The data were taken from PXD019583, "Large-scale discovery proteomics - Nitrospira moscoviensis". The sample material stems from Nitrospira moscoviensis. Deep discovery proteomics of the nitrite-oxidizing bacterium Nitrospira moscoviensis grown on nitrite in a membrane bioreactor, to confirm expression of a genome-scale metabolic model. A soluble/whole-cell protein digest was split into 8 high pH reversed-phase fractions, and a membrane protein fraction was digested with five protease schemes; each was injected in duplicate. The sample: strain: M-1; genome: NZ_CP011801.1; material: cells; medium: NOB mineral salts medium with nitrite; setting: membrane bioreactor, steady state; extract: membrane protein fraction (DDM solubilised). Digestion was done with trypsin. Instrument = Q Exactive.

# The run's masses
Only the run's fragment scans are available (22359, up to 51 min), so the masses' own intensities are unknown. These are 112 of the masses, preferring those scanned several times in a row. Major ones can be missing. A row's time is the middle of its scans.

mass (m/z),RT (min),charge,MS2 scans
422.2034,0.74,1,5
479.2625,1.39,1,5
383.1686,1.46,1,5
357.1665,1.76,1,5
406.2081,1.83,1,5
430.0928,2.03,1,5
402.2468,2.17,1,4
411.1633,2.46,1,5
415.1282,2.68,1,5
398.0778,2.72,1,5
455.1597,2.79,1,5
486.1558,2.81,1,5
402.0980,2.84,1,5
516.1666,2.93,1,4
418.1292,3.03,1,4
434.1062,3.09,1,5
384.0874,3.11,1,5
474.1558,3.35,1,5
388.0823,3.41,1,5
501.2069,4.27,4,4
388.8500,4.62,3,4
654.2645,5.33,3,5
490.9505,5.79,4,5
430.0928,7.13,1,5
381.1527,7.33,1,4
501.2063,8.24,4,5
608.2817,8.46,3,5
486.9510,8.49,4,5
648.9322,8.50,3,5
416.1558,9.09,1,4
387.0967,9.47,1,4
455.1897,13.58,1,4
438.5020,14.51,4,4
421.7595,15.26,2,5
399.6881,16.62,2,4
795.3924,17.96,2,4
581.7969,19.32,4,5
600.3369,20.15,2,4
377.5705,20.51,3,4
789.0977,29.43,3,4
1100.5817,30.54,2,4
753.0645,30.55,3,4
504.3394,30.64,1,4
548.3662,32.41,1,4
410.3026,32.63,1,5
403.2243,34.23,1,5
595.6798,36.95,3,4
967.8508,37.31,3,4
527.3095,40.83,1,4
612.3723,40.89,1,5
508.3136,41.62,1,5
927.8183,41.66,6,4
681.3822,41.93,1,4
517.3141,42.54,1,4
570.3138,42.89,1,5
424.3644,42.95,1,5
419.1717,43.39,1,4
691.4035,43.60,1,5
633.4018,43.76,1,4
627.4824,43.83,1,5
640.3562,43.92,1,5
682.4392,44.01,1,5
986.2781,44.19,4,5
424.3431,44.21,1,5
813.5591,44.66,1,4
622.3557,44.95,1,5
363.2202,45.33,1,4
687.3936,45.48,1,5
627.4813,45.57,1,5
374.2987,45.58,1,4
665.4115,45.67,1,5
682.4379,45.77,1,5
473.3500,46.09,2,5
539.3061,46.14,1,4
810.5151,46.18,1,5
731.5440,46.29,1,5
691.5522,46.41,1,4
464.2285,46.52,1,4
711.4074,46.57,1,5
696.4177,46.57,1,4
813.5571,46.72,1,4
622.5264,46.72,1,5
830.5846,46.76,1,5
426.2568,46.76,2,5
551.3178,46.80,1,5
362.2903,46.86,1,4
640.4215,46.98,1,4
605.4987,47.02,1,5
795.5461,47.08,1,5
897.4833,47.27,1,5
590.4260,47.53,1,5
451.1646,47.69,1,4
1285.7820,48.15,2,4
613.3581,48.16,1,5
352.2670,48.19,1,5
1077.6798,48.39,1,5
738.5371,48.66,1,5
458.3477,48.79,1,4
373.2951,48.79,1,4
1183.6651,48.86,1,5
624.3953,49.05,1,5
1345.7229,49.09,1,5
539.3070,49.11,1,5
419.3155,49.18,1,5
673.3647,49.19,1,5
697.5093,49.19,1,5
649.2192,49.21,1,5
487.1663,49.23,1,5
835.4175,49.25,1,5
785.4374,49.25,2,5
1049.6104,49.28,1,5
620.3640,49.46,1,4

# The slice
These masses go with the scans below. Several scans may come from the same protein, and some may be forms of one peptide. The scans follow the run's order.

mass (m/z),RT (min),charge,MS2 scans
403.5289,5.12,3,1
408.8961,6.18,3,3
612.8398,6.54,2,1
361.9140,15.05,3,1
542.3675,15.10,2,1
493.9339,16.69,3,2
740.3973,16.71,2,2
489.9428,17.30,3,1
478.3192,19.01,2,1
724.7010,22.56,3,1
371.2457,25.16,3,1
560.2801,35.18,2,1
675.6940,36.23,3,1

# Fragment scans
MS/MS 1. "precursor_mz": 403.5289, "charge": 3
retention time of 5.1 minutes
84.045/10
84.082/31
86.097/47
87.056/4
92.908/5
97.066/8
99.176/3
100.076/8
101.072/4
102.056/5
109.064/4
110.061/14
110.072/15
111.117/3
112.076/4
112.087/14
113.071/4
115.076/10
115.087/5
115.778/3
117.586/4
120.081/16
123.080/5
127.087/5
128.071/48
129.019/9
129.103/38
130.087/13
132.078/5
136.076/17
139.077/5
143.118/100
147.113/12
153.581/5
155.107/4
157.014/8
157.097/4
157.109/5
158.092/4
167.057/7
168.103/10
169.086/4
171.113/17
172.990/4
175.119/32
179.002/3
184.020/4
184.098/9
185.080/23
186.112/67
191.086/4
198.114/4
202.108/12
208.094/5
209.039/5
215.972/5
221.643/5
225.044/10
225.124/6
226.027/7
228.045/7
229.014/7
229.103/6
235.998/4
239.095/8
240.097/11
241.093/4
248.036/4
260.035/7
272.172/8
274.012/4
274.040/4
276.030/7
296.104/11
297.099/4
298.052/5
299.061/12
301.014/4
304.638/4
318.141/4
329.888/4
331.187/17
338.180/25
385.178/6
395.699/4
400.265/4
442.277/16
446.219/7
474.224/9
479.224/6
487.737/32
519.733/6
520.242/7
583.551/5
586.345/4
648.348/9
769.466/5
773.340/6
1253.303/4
Suggested sequence: GIM(ox)TDQESRR (prob. 99%)
Protein: Small ribosomal subunit protein uS8 (rpsH, A0A0K2G9M0)
Fragment annotation:
175.119,y1
338.180,y5^2
395.699,y6^2
446.219,y7^2
519.733,y8^2
171.113,b2
157.109,y1-H2O
158.092,y1-NH3
487.737,y8-CH4SO^2
143.118,a2
84.045,Imm-E-H2O
86.097,Imm-L/I
101.072,Imm-Q
102.056,Imm-E
112.087,Imm-R-NH3

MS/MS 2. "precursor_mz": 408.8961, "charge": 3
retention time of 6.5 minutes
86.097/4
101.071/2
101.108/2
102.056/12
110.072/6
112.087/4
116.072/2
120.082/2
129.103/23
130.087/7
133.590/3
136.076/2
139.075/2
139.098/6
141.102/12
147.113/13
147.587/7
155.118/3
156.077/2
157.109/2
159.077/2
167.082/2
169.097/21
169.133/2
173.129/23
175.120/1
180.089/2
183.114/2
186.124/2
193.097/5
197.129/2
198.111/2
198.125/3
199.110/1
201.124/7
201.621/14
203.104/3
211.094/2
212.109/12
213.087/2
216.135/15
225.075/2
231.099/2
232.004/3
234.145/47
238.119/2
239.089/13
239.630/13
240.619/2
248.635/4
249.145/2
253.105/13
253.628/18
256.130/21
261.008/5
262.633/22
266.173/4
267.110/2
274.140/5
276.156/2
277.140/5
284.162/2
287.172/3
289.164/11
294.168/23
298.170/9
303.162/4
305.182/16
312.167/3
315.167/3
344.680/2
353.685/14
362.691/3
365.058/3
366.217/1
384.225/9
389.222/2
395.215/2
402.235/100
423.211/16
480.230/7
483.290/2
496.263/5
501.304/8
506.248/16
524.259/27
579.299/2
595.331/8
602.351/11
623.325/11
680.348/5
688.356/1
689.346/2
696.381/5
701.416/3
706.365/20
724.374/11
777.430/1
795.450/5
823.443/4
Suggested sequence: RHETVTVPASK (prob. 99%)
Protein: Small ribosomal subunit protein uS8 (rpsH, A0A0K2G9M0)
Fragment annotation:
147.113,y1
234.145,y2
305.182,y3
402.235,y4
201.621,y4^2
501.304,y5
602.351,y6
701.416,y7
294.168,b2
147.587,b2^2
423.211,b3
212.109,b3^2
524.259,b4
262.633,b4^2
623.325,b5
312.167,b5^2
724.374,b6
362.691,b6^2
823.443,b7
129.103,y1-H2O
130.087,y1-NH3
216.135,y2-H2O
287.172,y3-H2O
384.225,y4-H2O
483.290,y5-H2O
276.156,b2-H2O
277.140,b2-NH3
139.075,b2-NH3^2
203.104,b3-H2O^2
506.248,b4-H2O
253.628,b4-H2O^2
303.162,b5-H2O^2
706.365,b6-H2O
353.685,b6-H2O^2
266.173,a2
395.215,a3
496.263,a4
595.331,a5
696.381,a6
795.450,a7
141.102,int. PA-CO
159.077,int. AS
169.097,int. PA
169.133,int. VP-CO
173.129,int. TV-CO
183.114,int. TV-H2O
197.129,int. VP
201.124,int. TV
213.087,int. ET-H2O
231.099,int. ET
238.119,int. PAS-H2O
256.130,int. PAS
267.110,int. HE
101.108,Imm-K
102.056,Imm-E
110.072,Imm-H
112.087,Imm-R-NH3

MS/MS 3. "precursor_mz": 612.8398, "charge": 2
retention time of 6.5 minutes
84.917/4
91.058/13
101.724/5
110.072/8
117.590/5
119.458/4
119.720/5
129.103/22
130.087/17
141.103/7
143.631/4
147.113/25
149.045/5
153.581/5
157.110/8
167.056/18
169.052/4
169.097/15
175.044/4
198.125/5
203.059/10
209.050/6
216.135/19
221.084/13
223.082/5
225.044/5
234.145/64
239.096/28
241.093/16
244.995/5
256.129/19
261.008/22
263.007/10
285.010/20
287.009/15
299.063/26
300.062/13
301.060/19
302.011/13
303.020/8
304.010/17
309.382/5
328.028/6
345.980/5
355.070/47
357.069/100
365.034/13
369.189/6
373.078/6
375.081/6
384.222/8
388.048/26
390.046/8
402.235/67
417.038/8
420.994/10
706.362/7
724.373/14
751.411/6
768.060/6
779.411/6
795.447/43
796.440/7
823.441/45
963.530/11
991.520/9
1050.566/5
Same neutral mass as scan 2, at another charge and at about the same time. Recurring here: scan 2's b6, b7, y1, y2 and y4.
Suggested sequence: RHETVTVPASK (prob. 90%)
Protein: Small ribosomal subunit protein uS8 (rpsH, A0A0K2G9M0)
Fragment annotation:
147.113,y1
234.145,y2
402.235,y4
724.373,b6
823.441,b7
129.103,y1-H2O
130.087,y1-NH3
216.135,y2-H2O
384.222,y4-H2O
1050.566,y10-H2O
706.362,b6-H2O
795.447,a7
256.129,int. PAS
110.072,Imm-H

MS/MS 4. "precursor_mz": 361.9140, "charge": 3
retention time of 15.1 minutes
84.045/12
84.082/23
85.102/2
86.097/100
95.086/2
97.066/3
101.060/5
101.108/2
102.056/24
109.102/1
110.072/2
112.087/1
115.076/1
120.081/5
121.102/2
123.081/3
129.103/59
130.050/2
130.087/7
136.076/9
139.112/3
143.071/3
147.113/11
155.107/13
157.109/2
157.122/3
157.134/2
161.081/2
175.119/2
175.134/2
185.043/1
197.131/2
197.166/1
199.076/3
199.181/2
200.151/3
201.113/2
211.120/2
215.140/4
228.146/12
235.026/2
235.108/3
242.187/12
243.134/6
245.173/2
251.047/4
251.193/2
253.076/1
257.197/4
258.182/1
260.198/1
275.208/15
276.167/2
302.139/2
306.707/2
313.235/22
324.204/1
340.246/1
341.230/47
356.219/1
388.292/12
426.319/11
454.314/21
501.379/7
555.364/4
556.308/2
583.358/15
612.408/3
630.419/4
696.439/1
Suggested sequence: RAILEILKK (prob. 99%)
Protein: Small ribosomal subunit protein uS8 (rpsH, A0A0K2G9M0)
Fragment annotation:
147.113,y1
275.208,y2
388.292,y3
501.379,y4
251.193,y4^2
630.419,y5
228.146,b2
341.230,b3
454.314,b4
583.358,b5
696.439,b6
129.103,y1-H2O
130.087,y1-NH3
257.197,y2-H2O
258.182,y2-NH3
612.408,y5-H2O
306.707,y5-H2O^2
211.120,b2-NH3
324.204,b3-NH3
200.151,a2
313.235,a3
426.319,a4
555.364,a5
215.140,int. LE-CO
242.187,int. LK
243.134,int. LE
356.219,int. ILE
84.045,Imm-E-H2O
84.082,Imm-K-NH3
86.097,Imm-L/I
101.108,Imm-K
102.056,Imm-E
112.087,Imm-R-NH3

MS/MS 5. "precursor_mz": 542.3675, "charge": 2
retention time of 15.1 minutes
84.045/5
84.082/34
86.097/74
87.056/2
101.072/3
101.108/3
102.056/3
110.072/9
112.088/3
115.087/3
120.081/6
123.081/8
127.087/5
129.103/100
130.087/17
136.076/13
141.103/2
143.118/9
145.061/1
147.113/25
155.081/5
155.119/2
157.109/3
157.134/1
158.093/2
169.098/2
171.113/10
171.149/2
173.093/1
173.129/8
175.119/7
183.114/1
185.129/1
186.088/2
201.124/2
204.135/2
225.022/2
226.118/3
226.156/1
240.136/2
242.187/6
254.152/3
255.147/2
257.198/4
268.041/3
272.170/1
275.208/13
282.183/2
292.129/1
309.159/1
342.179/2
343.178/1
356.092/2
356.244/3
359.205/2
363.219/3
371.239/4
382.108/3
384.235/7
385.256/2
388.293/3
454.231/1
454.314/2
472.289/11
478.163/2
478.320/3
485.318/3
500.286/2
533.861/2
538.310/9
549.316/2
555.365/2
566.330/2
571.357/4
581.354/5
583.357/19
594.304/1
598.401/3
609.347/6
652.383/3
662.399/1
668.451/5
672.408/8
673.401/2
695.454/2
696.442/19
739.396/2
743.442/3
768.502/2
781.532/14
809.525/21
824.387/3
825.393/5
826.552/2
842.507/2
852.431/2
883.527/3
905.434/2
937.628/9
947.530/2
The same neutral mass as scan 4, at another charge and at about the same time. Recurring here: scan 4's b4, b5, b6, y1, y2 and y3.
Suggested sequence: RAILEILKK (prob. 98%)
Protein: Small ribosomal subunit protein uS8 (rpsH, A0A0K2G9M0)
Fragment annotation:
147.113,y1
275.208,y2
388.293,y3
454.314,b4
583.357,b5
696.442,b6
809.525,b7
937.628,b8
129.103,y1-H2O
130.087,y1-NH3
257.198,y2-H2O
566.330,b5-NH3
555.365,a5
668.451,a6
781.532,a7
84.045,Imm-E-H2O
84.082,Imm-K-NH3
86.097,Imm-L/I
101.108,Imm-K
102.056,Imm-E
112.088,Imm-R-NH3

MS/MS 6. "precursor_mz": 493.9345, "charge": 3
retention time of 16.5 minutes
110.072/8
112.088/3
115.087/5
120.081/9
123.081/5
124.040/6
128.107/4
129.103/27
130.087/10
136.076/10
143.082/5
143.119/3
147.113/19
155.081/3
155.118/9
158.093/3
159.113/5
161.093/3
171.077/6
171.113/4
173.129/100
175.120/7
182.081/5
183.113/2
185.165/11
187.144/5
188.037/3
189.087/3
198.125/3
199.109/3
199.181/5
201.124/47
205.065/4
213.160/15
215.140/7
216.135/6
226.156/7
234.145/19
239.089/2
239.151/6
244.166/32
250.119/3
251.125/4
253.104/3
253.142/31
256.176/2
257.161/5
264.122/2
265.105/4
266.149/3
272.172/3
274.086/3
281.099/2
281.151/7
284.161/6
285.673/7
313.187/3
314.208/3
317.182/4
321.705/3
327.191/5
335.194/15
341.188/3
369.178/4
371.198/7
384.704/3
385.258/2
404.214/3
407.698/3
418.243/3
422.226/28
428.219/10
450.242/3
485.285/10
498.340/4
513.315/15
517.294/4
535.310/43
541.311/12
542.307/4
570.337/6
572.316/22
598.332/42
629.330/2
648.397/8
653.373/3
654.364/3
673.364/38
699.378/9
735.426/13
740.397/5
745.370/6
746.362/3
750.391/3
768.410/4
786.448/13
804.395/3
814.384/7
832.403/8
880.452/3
Suggested sequence: VRN(deam)GIGM(ox)SILSTSK (prob. 90%)
Protein: Small ribosomal subunit protein uS8 (rpsH, A0A0K2G9M0)
Fragment annotation:
147.113,y1
234.145,y2
335.194,y3
422.226,y4
535.310,y5
648.397,y6
735.426,y7
256.176,b2
541.311,b5
598.332,b6
745.370,b7
832.403,b8
129.103,y1-H2O
130.087,y1-NH3
216.135,y2-H2O
317.182,y3-H2O
404.214,y4-H2O
517.294,y5-H2O
239.151,b2-NH3
814.384,b8-H2O
407.698,b8-H2O^2
513.315,a5
570.337,a6
740.397,precursor^2
314.208,int. SIL
112.088,Imm-R-NH3

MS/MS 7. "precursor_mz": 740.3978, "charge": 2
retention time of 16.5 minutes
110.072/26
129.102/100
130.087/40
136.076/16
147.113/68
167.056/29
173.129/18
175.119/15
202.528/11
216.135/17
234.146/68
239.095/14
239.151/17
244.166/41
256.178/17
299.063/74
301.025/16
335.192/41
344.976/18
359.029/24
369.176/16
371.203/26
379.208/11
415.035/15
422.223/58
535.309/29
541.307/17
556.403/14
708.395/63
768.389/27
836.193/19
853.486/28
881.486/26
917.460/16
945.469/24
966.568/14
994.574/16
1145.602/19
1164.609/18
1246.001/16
Same neutral mass as scan 6, at another charge and at about the same time. Shared peaks include scan 6's b2, b5, y1, y2, y3, y4 and y5.
Suggested sequence: VRN(deam)GIGM(ox)SILSTSK (prob. 98%)
Protein: Small ribosomal subunit protein uS8 (rpsH, A0A0K2G9M0)
Fragment annotation:
147.113,y1
234.146,y2
335.192,y3
422.223,y4
535.309,y5
256.178,b2
371.203,b3
541.307,b5
945.469,b9
1145.602,b11
129.102,y1-H2O
130.087,y1-NH3
216.135,y2-H2O
239.151,b2-NH3
881.486,b9-CH4SO
994.574,b10-CH4SO
708.395,precursor-CH4SO^2

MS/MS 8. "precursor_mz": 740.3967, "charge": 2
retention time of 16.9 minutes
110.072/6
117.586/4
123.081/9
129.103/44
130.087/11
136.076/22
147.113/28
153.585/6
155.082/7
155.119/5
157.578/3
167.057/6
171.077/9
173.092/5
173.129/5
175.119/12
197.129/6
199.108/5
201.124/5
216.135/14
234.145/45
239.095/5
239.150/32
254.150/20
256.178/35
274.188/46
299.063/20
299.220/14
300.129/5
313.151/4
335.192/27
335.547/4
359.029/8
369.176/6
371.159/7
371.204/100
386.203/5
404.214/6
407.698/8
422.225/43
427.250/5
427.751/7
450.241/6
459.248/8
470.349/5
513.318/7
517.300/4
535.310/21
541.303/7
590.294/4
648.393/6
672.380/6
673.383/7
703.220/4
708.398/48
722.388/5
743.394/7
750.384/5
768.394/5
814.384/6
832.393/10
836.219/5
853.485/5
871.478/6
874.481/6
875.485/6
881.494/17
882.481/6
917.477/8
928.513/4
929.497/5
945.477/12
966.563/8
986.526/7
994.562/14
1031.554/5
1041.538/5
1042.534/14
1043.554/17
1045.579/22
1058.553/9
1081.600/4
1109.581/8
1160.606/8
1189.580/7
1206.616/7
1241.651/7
Same precursor as scan 7 and at about the same time. The peaks in common include that scan's b3, b5, b9, y1, y2, y3, y4 and y5.
Suggested sequence: VRN(deam)GIGM(ox)SILSTSK (prob. 99%)
Protein: Small ribosomal subunit protein uS8 (rpsH, A0A0K2G9M0)
Fragment annotation:
147.113,y1
234.145,y2
335.192,y3
422.225,y4
535.310,y5
648.393,y6
1109.581,y11
256.178,b2
371.204,b3
541.303,b5
832.393,b8
945.477,b9
1058.553,b10
129.103,y1-H2O
130.087,y1-NH3
216.135,y2-H2O
404.214,y4-H2O
517.300,y5-H2O
875.485,y9-CH4SO
1206.616,y12-H2O
239.150,b2-NH3
814.384,b8-H2O
407.698,b8-H2O^2
994.562,b10-CH4SO
1041.538,b10-NH3
1081.600,b11-CH4SO
513.318,a5
708.398,precursor-CH4SO^2
173.129,int. SI-CO
201.124,int. SI

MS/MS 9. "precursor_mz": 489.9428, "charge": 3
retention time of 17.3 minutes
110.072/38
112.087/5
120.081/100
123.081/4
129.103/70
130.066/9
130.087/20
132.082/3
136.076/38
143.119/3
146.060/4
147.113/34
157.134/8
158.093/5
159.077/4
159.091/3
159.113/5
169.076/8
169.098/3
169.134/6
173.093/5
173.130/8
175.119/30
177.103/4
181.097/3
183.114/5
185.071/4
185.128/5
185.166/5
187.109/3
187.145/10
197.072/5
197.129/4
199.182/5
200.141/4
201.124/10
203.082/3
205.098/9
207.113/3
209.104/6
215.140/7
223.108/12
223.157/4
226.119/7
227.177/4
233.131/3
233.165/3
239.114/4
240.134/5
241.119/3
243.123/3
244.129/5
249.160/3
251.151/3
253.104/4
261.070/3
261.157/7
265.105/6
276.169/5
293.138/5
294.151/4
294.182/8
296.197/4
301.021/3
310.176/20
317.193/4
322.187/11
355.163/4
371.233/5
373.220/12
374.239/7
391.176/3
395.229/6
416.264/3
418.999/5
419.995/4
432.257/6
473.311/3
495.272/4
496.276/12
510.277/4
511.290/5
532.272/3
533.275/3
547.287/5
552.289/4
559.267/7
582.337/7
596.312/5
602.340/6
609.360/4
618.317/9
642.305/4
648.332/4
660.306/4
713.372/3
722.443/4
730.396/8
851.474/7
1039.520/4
Suggested sequence: RM(ox)SPATLLAHLNK (prob. 95%)
Protein: Argininosuccinate synthase (argG, A0A0K2G8A9)
Fragment annotation:
147.113,y1
261.157,y2
374.239,y3
582.337,y5
391.176,b3
559.267,b5
129.103,y1-H2O
130.087,y1-NH3
244.129,y2-NH3
495.272,b5-CH4SO
596.312,b6-CH4SO
642.305,b6-H2O
110.072,Imm-H
112.087,Imm-R-NH3

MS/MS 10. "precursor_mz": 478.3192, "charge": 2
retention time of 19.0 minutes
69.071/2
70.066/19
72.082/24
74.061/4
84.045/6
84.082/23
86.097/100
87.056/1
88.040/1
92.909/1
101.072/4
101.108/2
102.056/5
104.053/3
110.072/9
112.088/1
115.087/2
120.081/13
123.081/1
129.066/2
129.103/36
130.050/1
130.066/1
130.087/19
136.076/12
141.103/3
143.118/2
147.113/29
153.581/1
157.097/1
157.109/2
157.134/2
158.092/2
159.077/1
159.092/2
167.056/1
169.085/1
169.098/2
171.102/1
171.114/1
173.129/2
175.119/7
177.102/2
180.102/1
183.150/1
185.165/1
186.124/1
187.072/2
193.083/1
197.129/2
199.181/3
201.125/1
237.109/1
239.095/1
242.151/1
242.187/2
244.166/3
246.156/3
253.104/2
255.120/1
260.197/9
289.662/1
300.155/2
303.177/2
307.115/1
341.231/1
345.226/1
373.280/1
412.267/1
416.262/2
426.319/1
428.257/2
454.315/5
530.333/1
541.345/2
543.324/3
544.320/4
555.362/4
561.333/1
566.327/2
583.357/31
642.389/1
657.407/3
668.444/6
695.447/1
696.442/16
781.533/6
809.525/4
Compared with scan 4, the neutral mass is about 128.10 Da lighter. Shared peaks include that scan's b3, b4, b5, b6 and y1. Shifted by that mass: scan 4's y3 to 260.197 (y2 here), y4 to 373.280 (y3 here).
Suggested sequence: RAILEILK (prob. 95%)
Protein: Small ribosomal subunit protein uS8 (rpsH, A0A0K2G9M0)
Fragment annotation:
147.113,y1
260.197,y2
373.280,y3
341.231,b3
454.315,b4
583.357,b5
696.442,b6
809.525,b7
129.103,y1-H2O
130.087,y1-NH3
242.187,y2-H2O
566.327,b5-NH3
426.319,a4
555.362,a5
668.444,a6
781.533,a7
84.045,Imm-E-H2O
84.082,Imm-K-NH3
86.097,Imm-L/I
101.108,Imm-K
102.056,Imm-E
112.088,Imm-R-NH3

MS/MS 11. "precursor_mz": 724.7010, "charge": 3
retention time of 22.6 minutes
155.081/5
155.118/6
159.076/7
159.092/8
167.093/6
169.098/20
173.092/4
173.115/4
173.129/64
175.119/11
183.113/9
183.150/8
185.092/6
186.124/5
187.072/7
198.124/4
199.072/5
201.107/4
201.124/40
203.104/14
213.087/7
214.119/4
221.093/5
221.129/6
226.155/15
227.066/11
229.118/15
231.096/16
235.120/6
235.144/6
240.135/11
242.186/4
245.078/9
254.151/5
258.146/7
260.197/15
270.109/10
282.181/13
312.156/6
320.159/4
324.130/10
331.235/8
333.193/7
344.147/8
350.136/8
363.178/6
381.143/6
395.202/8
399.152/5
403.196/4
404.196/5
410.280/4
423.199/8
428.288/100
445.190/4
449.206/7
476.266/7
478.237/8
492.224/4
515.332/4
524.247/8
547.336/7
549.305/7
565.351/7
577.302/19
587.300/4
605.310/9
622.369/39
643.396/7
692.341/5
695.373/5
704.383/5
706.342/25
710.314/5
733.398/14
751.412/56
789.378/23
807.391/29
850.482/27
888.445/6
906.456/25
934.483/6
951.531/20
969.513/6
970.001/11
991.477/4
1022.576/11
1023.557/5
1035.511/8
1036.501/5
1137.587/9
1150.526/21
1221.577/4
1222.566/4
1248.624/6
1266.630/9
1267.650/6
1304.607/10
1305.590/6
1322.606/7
Suggested sequence: KEGYVETVEDATVEGHPALK (prob. 99%)
Protein: Small ribosomal subunit protein uS8 (rpsH, A0A0K2G9M0)
Fragment annotation:
260.197,y2
331.235,y3
428.288,y4
565.351,y5
622.369,y6
751.412,y7
850.482,y8
951.531,y9
476.266,y9^2
1022.576,y10
1137.587,y11
1266.630,y12
258.146,b2
478.237,b4
577.302,b5
706.342,b6
807.391,b7
404.196,b7^2
906.456,b8
1035.511,b9
1150.526,b10
1221.577,b11
1322.606,b12
242.186,y2-H2O
410.280,y4-H2O
733.398,y7-H2O
1248.624,y12-H2O
240.135,b2-H2O
789.378,b7-H2O
888.445,b8-H2O
1304.607,b12-H2O
1305.590,b12-NH3
549.305,a5
155.081,int. AT-H2O
159.076,int. EG-CO
169.098,int. PA
173.092,int. AT
173.129,int. TV-CO
183.113,int. TV-H2O
187.072,int. EG
201.124,int. TV
203.104,int. ET-CO
213.087,int. ET-H2O
221.093,int. GY
227.066,int. ED-H2O
229.118,int. VE
231.096,int. ET
235.120,int. HP
245.078,int. ED
282.181,int. PAL
320.159,int. GYV
324.130,int. EGH
344.147,int. VED
350.136,int. EGY
363.178,int. GHPA
423.199,int. VEGH
449.206,int. EGYV

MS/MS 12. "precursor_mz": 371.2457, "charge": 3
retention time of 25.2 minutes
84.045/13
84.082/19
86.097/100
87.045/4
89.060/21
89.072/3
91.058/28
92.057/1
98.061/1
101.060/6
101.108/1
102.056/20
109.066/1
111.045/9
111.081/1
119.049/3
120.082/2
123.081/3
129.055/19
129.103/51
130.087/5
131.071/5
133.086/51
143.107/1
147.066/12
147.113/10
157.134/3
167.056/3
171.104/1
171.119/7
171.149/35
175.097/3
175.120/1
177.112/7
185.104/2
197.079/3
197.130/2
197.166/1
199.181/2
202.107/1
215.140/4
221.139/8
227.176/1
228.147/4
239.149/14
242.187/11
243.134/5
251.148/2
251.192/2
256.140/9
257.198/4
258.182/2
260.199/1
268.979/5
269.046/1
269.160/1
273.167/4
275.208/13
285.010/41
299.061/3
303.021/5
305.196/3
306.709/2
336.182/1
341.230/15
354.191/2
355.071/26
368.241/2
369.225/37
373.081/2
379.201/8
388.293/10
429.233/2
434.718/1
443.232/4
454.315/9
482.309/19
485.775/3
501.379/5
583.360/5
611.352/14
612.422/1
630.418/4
Compared with scan 5, this peptide measures about 27.99 Da heavier. The peaks in common include that scan's y1, y2 and y3. Moved by the same mass: scan 5's b4 to 482.309, b5 to 611.352.
Suggested sequence: (fo)-RAILEILKK (prob. 60%)
Protein: Small ribosomal subunit protein uS8 (rpsH, A0A0K2G9M0), if the peptide is right
Fragment annotation:
147.113,y1
275.208,y2
388.293,y3
501.379,y4
251.192,y4^2
630.418,y5
185.104,b1
256.140,b2
369.225,b3
482.309,b4
611.352,b5
129.103,y1-H2O
130.087,y1-NH3
257.198,y2-H2O
258.182,y2-NH3
306.709,y5-H2O^2
228.147,a2
341.230,a3
454.315,a4
583.360,a5
84.045,Imm-E-H2O
84.082,Imm-K-NH3
86.097,Imm-L/I
101.108,Imm-K
102.056,Imm-E

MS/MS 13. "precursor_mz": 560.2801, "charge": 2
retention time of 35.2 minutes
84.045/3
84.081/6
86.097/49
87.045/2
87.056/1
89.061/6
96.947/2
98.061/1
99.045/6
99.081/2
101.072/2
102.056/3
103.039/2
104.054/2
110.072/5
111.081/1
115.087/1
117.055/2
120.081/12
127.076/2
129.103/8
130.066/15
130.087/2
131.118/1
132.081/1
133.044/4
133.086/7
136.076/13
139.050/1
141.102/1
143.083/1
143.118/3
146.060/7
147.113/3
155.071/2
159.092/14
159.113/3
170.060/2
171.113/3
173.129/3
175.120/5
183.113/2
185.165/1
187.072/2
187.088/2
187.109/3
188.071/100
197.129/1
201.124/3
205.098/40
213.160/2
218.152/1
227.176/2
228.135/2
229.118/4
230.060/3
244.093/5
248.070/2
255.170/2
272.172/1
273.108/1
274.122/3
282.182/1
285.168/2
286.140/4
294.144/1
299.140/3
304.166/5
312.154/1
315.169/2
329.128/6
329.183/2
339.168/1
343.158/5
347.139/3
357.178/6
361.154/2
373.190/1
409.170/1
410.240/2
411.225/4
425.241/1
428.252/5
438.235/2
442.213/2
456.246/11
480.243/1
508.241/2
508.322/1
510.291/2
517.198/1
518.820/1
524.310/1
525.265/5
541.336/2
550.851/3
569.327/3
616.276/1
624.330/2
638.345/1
Suggested sequence: LGGEVLC(cam)SVW (prob. 99%)
Protein: Small ribosomal subunit protein uS8 (rpsH, A0A0K2G9M0)
Fragment annotation:
205.098,y1
304.166,y2
171.113,b2
228.135,b3
357.178,b4
456.246,b5
569.327,b6
187.088,y1-H2O
373.190,y3-H2O
339.168,b4-H2O
438.235,b5-H2O
143.118,a2
329.183,a4
428.252,a5
541.336,a6
244.093,int. GGE
286.140,int. GEV
329.128,int. C(cam)SV-H2O
347.139,int. C(cam)SV
361.154,int. LC(cam)S
84.045,Imm-E-H2O
86.097,Imm-L/I
102.056,Imm-E
133.044,Imm-C(cam)
159.092,Imm-W

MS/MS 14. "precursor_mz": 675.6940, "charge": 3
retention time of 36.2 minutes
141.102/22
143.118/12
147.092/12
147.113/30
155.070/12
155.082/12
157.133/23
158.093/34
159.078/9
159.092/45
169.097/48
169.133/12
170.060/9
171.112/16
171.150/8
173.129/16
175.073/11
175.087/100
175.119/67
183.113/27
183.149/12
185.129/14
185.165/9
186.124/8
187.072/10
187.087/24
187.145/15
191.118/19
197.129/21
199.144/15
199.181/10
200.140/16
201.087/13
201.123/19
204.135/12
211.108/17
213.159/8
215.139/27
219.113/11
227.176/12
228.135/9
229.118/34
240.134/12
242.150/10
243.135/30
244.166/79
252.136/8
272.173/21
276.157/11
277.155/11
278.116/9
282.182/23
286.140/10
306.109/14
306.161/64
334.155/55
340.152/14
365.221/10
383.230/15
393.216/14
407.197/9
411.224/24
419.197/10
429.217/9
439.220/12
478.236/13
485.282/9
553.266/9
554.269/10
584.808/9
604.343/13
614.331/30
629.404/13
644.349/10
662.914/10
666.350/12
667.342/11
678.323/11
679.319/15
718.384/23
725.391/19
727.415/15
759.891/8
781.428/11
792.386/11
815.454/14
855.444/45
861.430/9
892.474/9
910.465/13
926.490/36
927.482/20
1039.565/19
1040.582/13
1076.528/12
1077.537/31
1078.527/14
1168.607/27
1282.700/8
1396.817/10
Suggested sequence: FWLEPAIELAHNSGLTAR (prob. 99%)
Protein: DUF4160 domain-containing protein (NITMOv2_0827, A0A0K2G9I5)
Fragment annotation:
175.119,y1
604.343,y6
718.384,y7
855.444,y8
1039.565,y10
1168.607,y11
584.808,y11^2
725.391,y14^2
334.155,b2
158.093,y1-NH3
306.161,a2
282.182,int. PAI
411.224,int. LEPA
429.217,int. WLE
159.092,Imm-W

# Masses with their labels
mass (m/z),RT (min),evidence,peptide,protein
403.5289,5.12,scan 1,GIM(ox)TDQESRR,rpsH
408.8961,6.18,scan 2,RHETVTVPASK,rpsH
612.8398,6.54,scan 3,RHETVTVPASK,rpsH
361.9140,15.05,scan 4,RAILEILKK,rpsH
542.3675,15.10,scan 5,RAILEILKK,rpsH
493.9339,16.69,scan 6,VRN(deam)GIGM(ox)SILSTSK,rpsH
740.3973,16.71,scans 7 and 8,VRN(deam)GIGM(ox)SILSTSK,rpsH
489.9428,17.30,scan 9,RM(ox)SPATLLAHLNK,argG
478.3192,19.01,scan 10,RAILEILK,rpsH
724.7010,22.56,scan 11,KEGYVETVEDATVEGHPALK,rpsH
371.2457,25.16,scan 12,(fo)-RAILEILKK (uncertain),"rpsH, if the peptide is right"
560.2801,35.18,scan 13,LGGEVLC(cam)SVW,rpsH
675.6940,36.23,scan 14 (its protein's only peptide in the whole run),FWLEPAIELAHNSGLTAR,DUF4160 domain-containing protein (A0A0K2G9I5) (rests on one peptide)

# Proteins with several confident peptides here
- Scans 1, 2, 3, 4, 5, 6, 7, 8, 10, 11 and 13: 7 peptides of Small ribosomal subunit protein uS8 (rpsH, A0A0K2G9M0). These scans cover residues 20-30, 33-60, 96-119 and 122-131 of its 131 residues. Scan 12 may belong here too.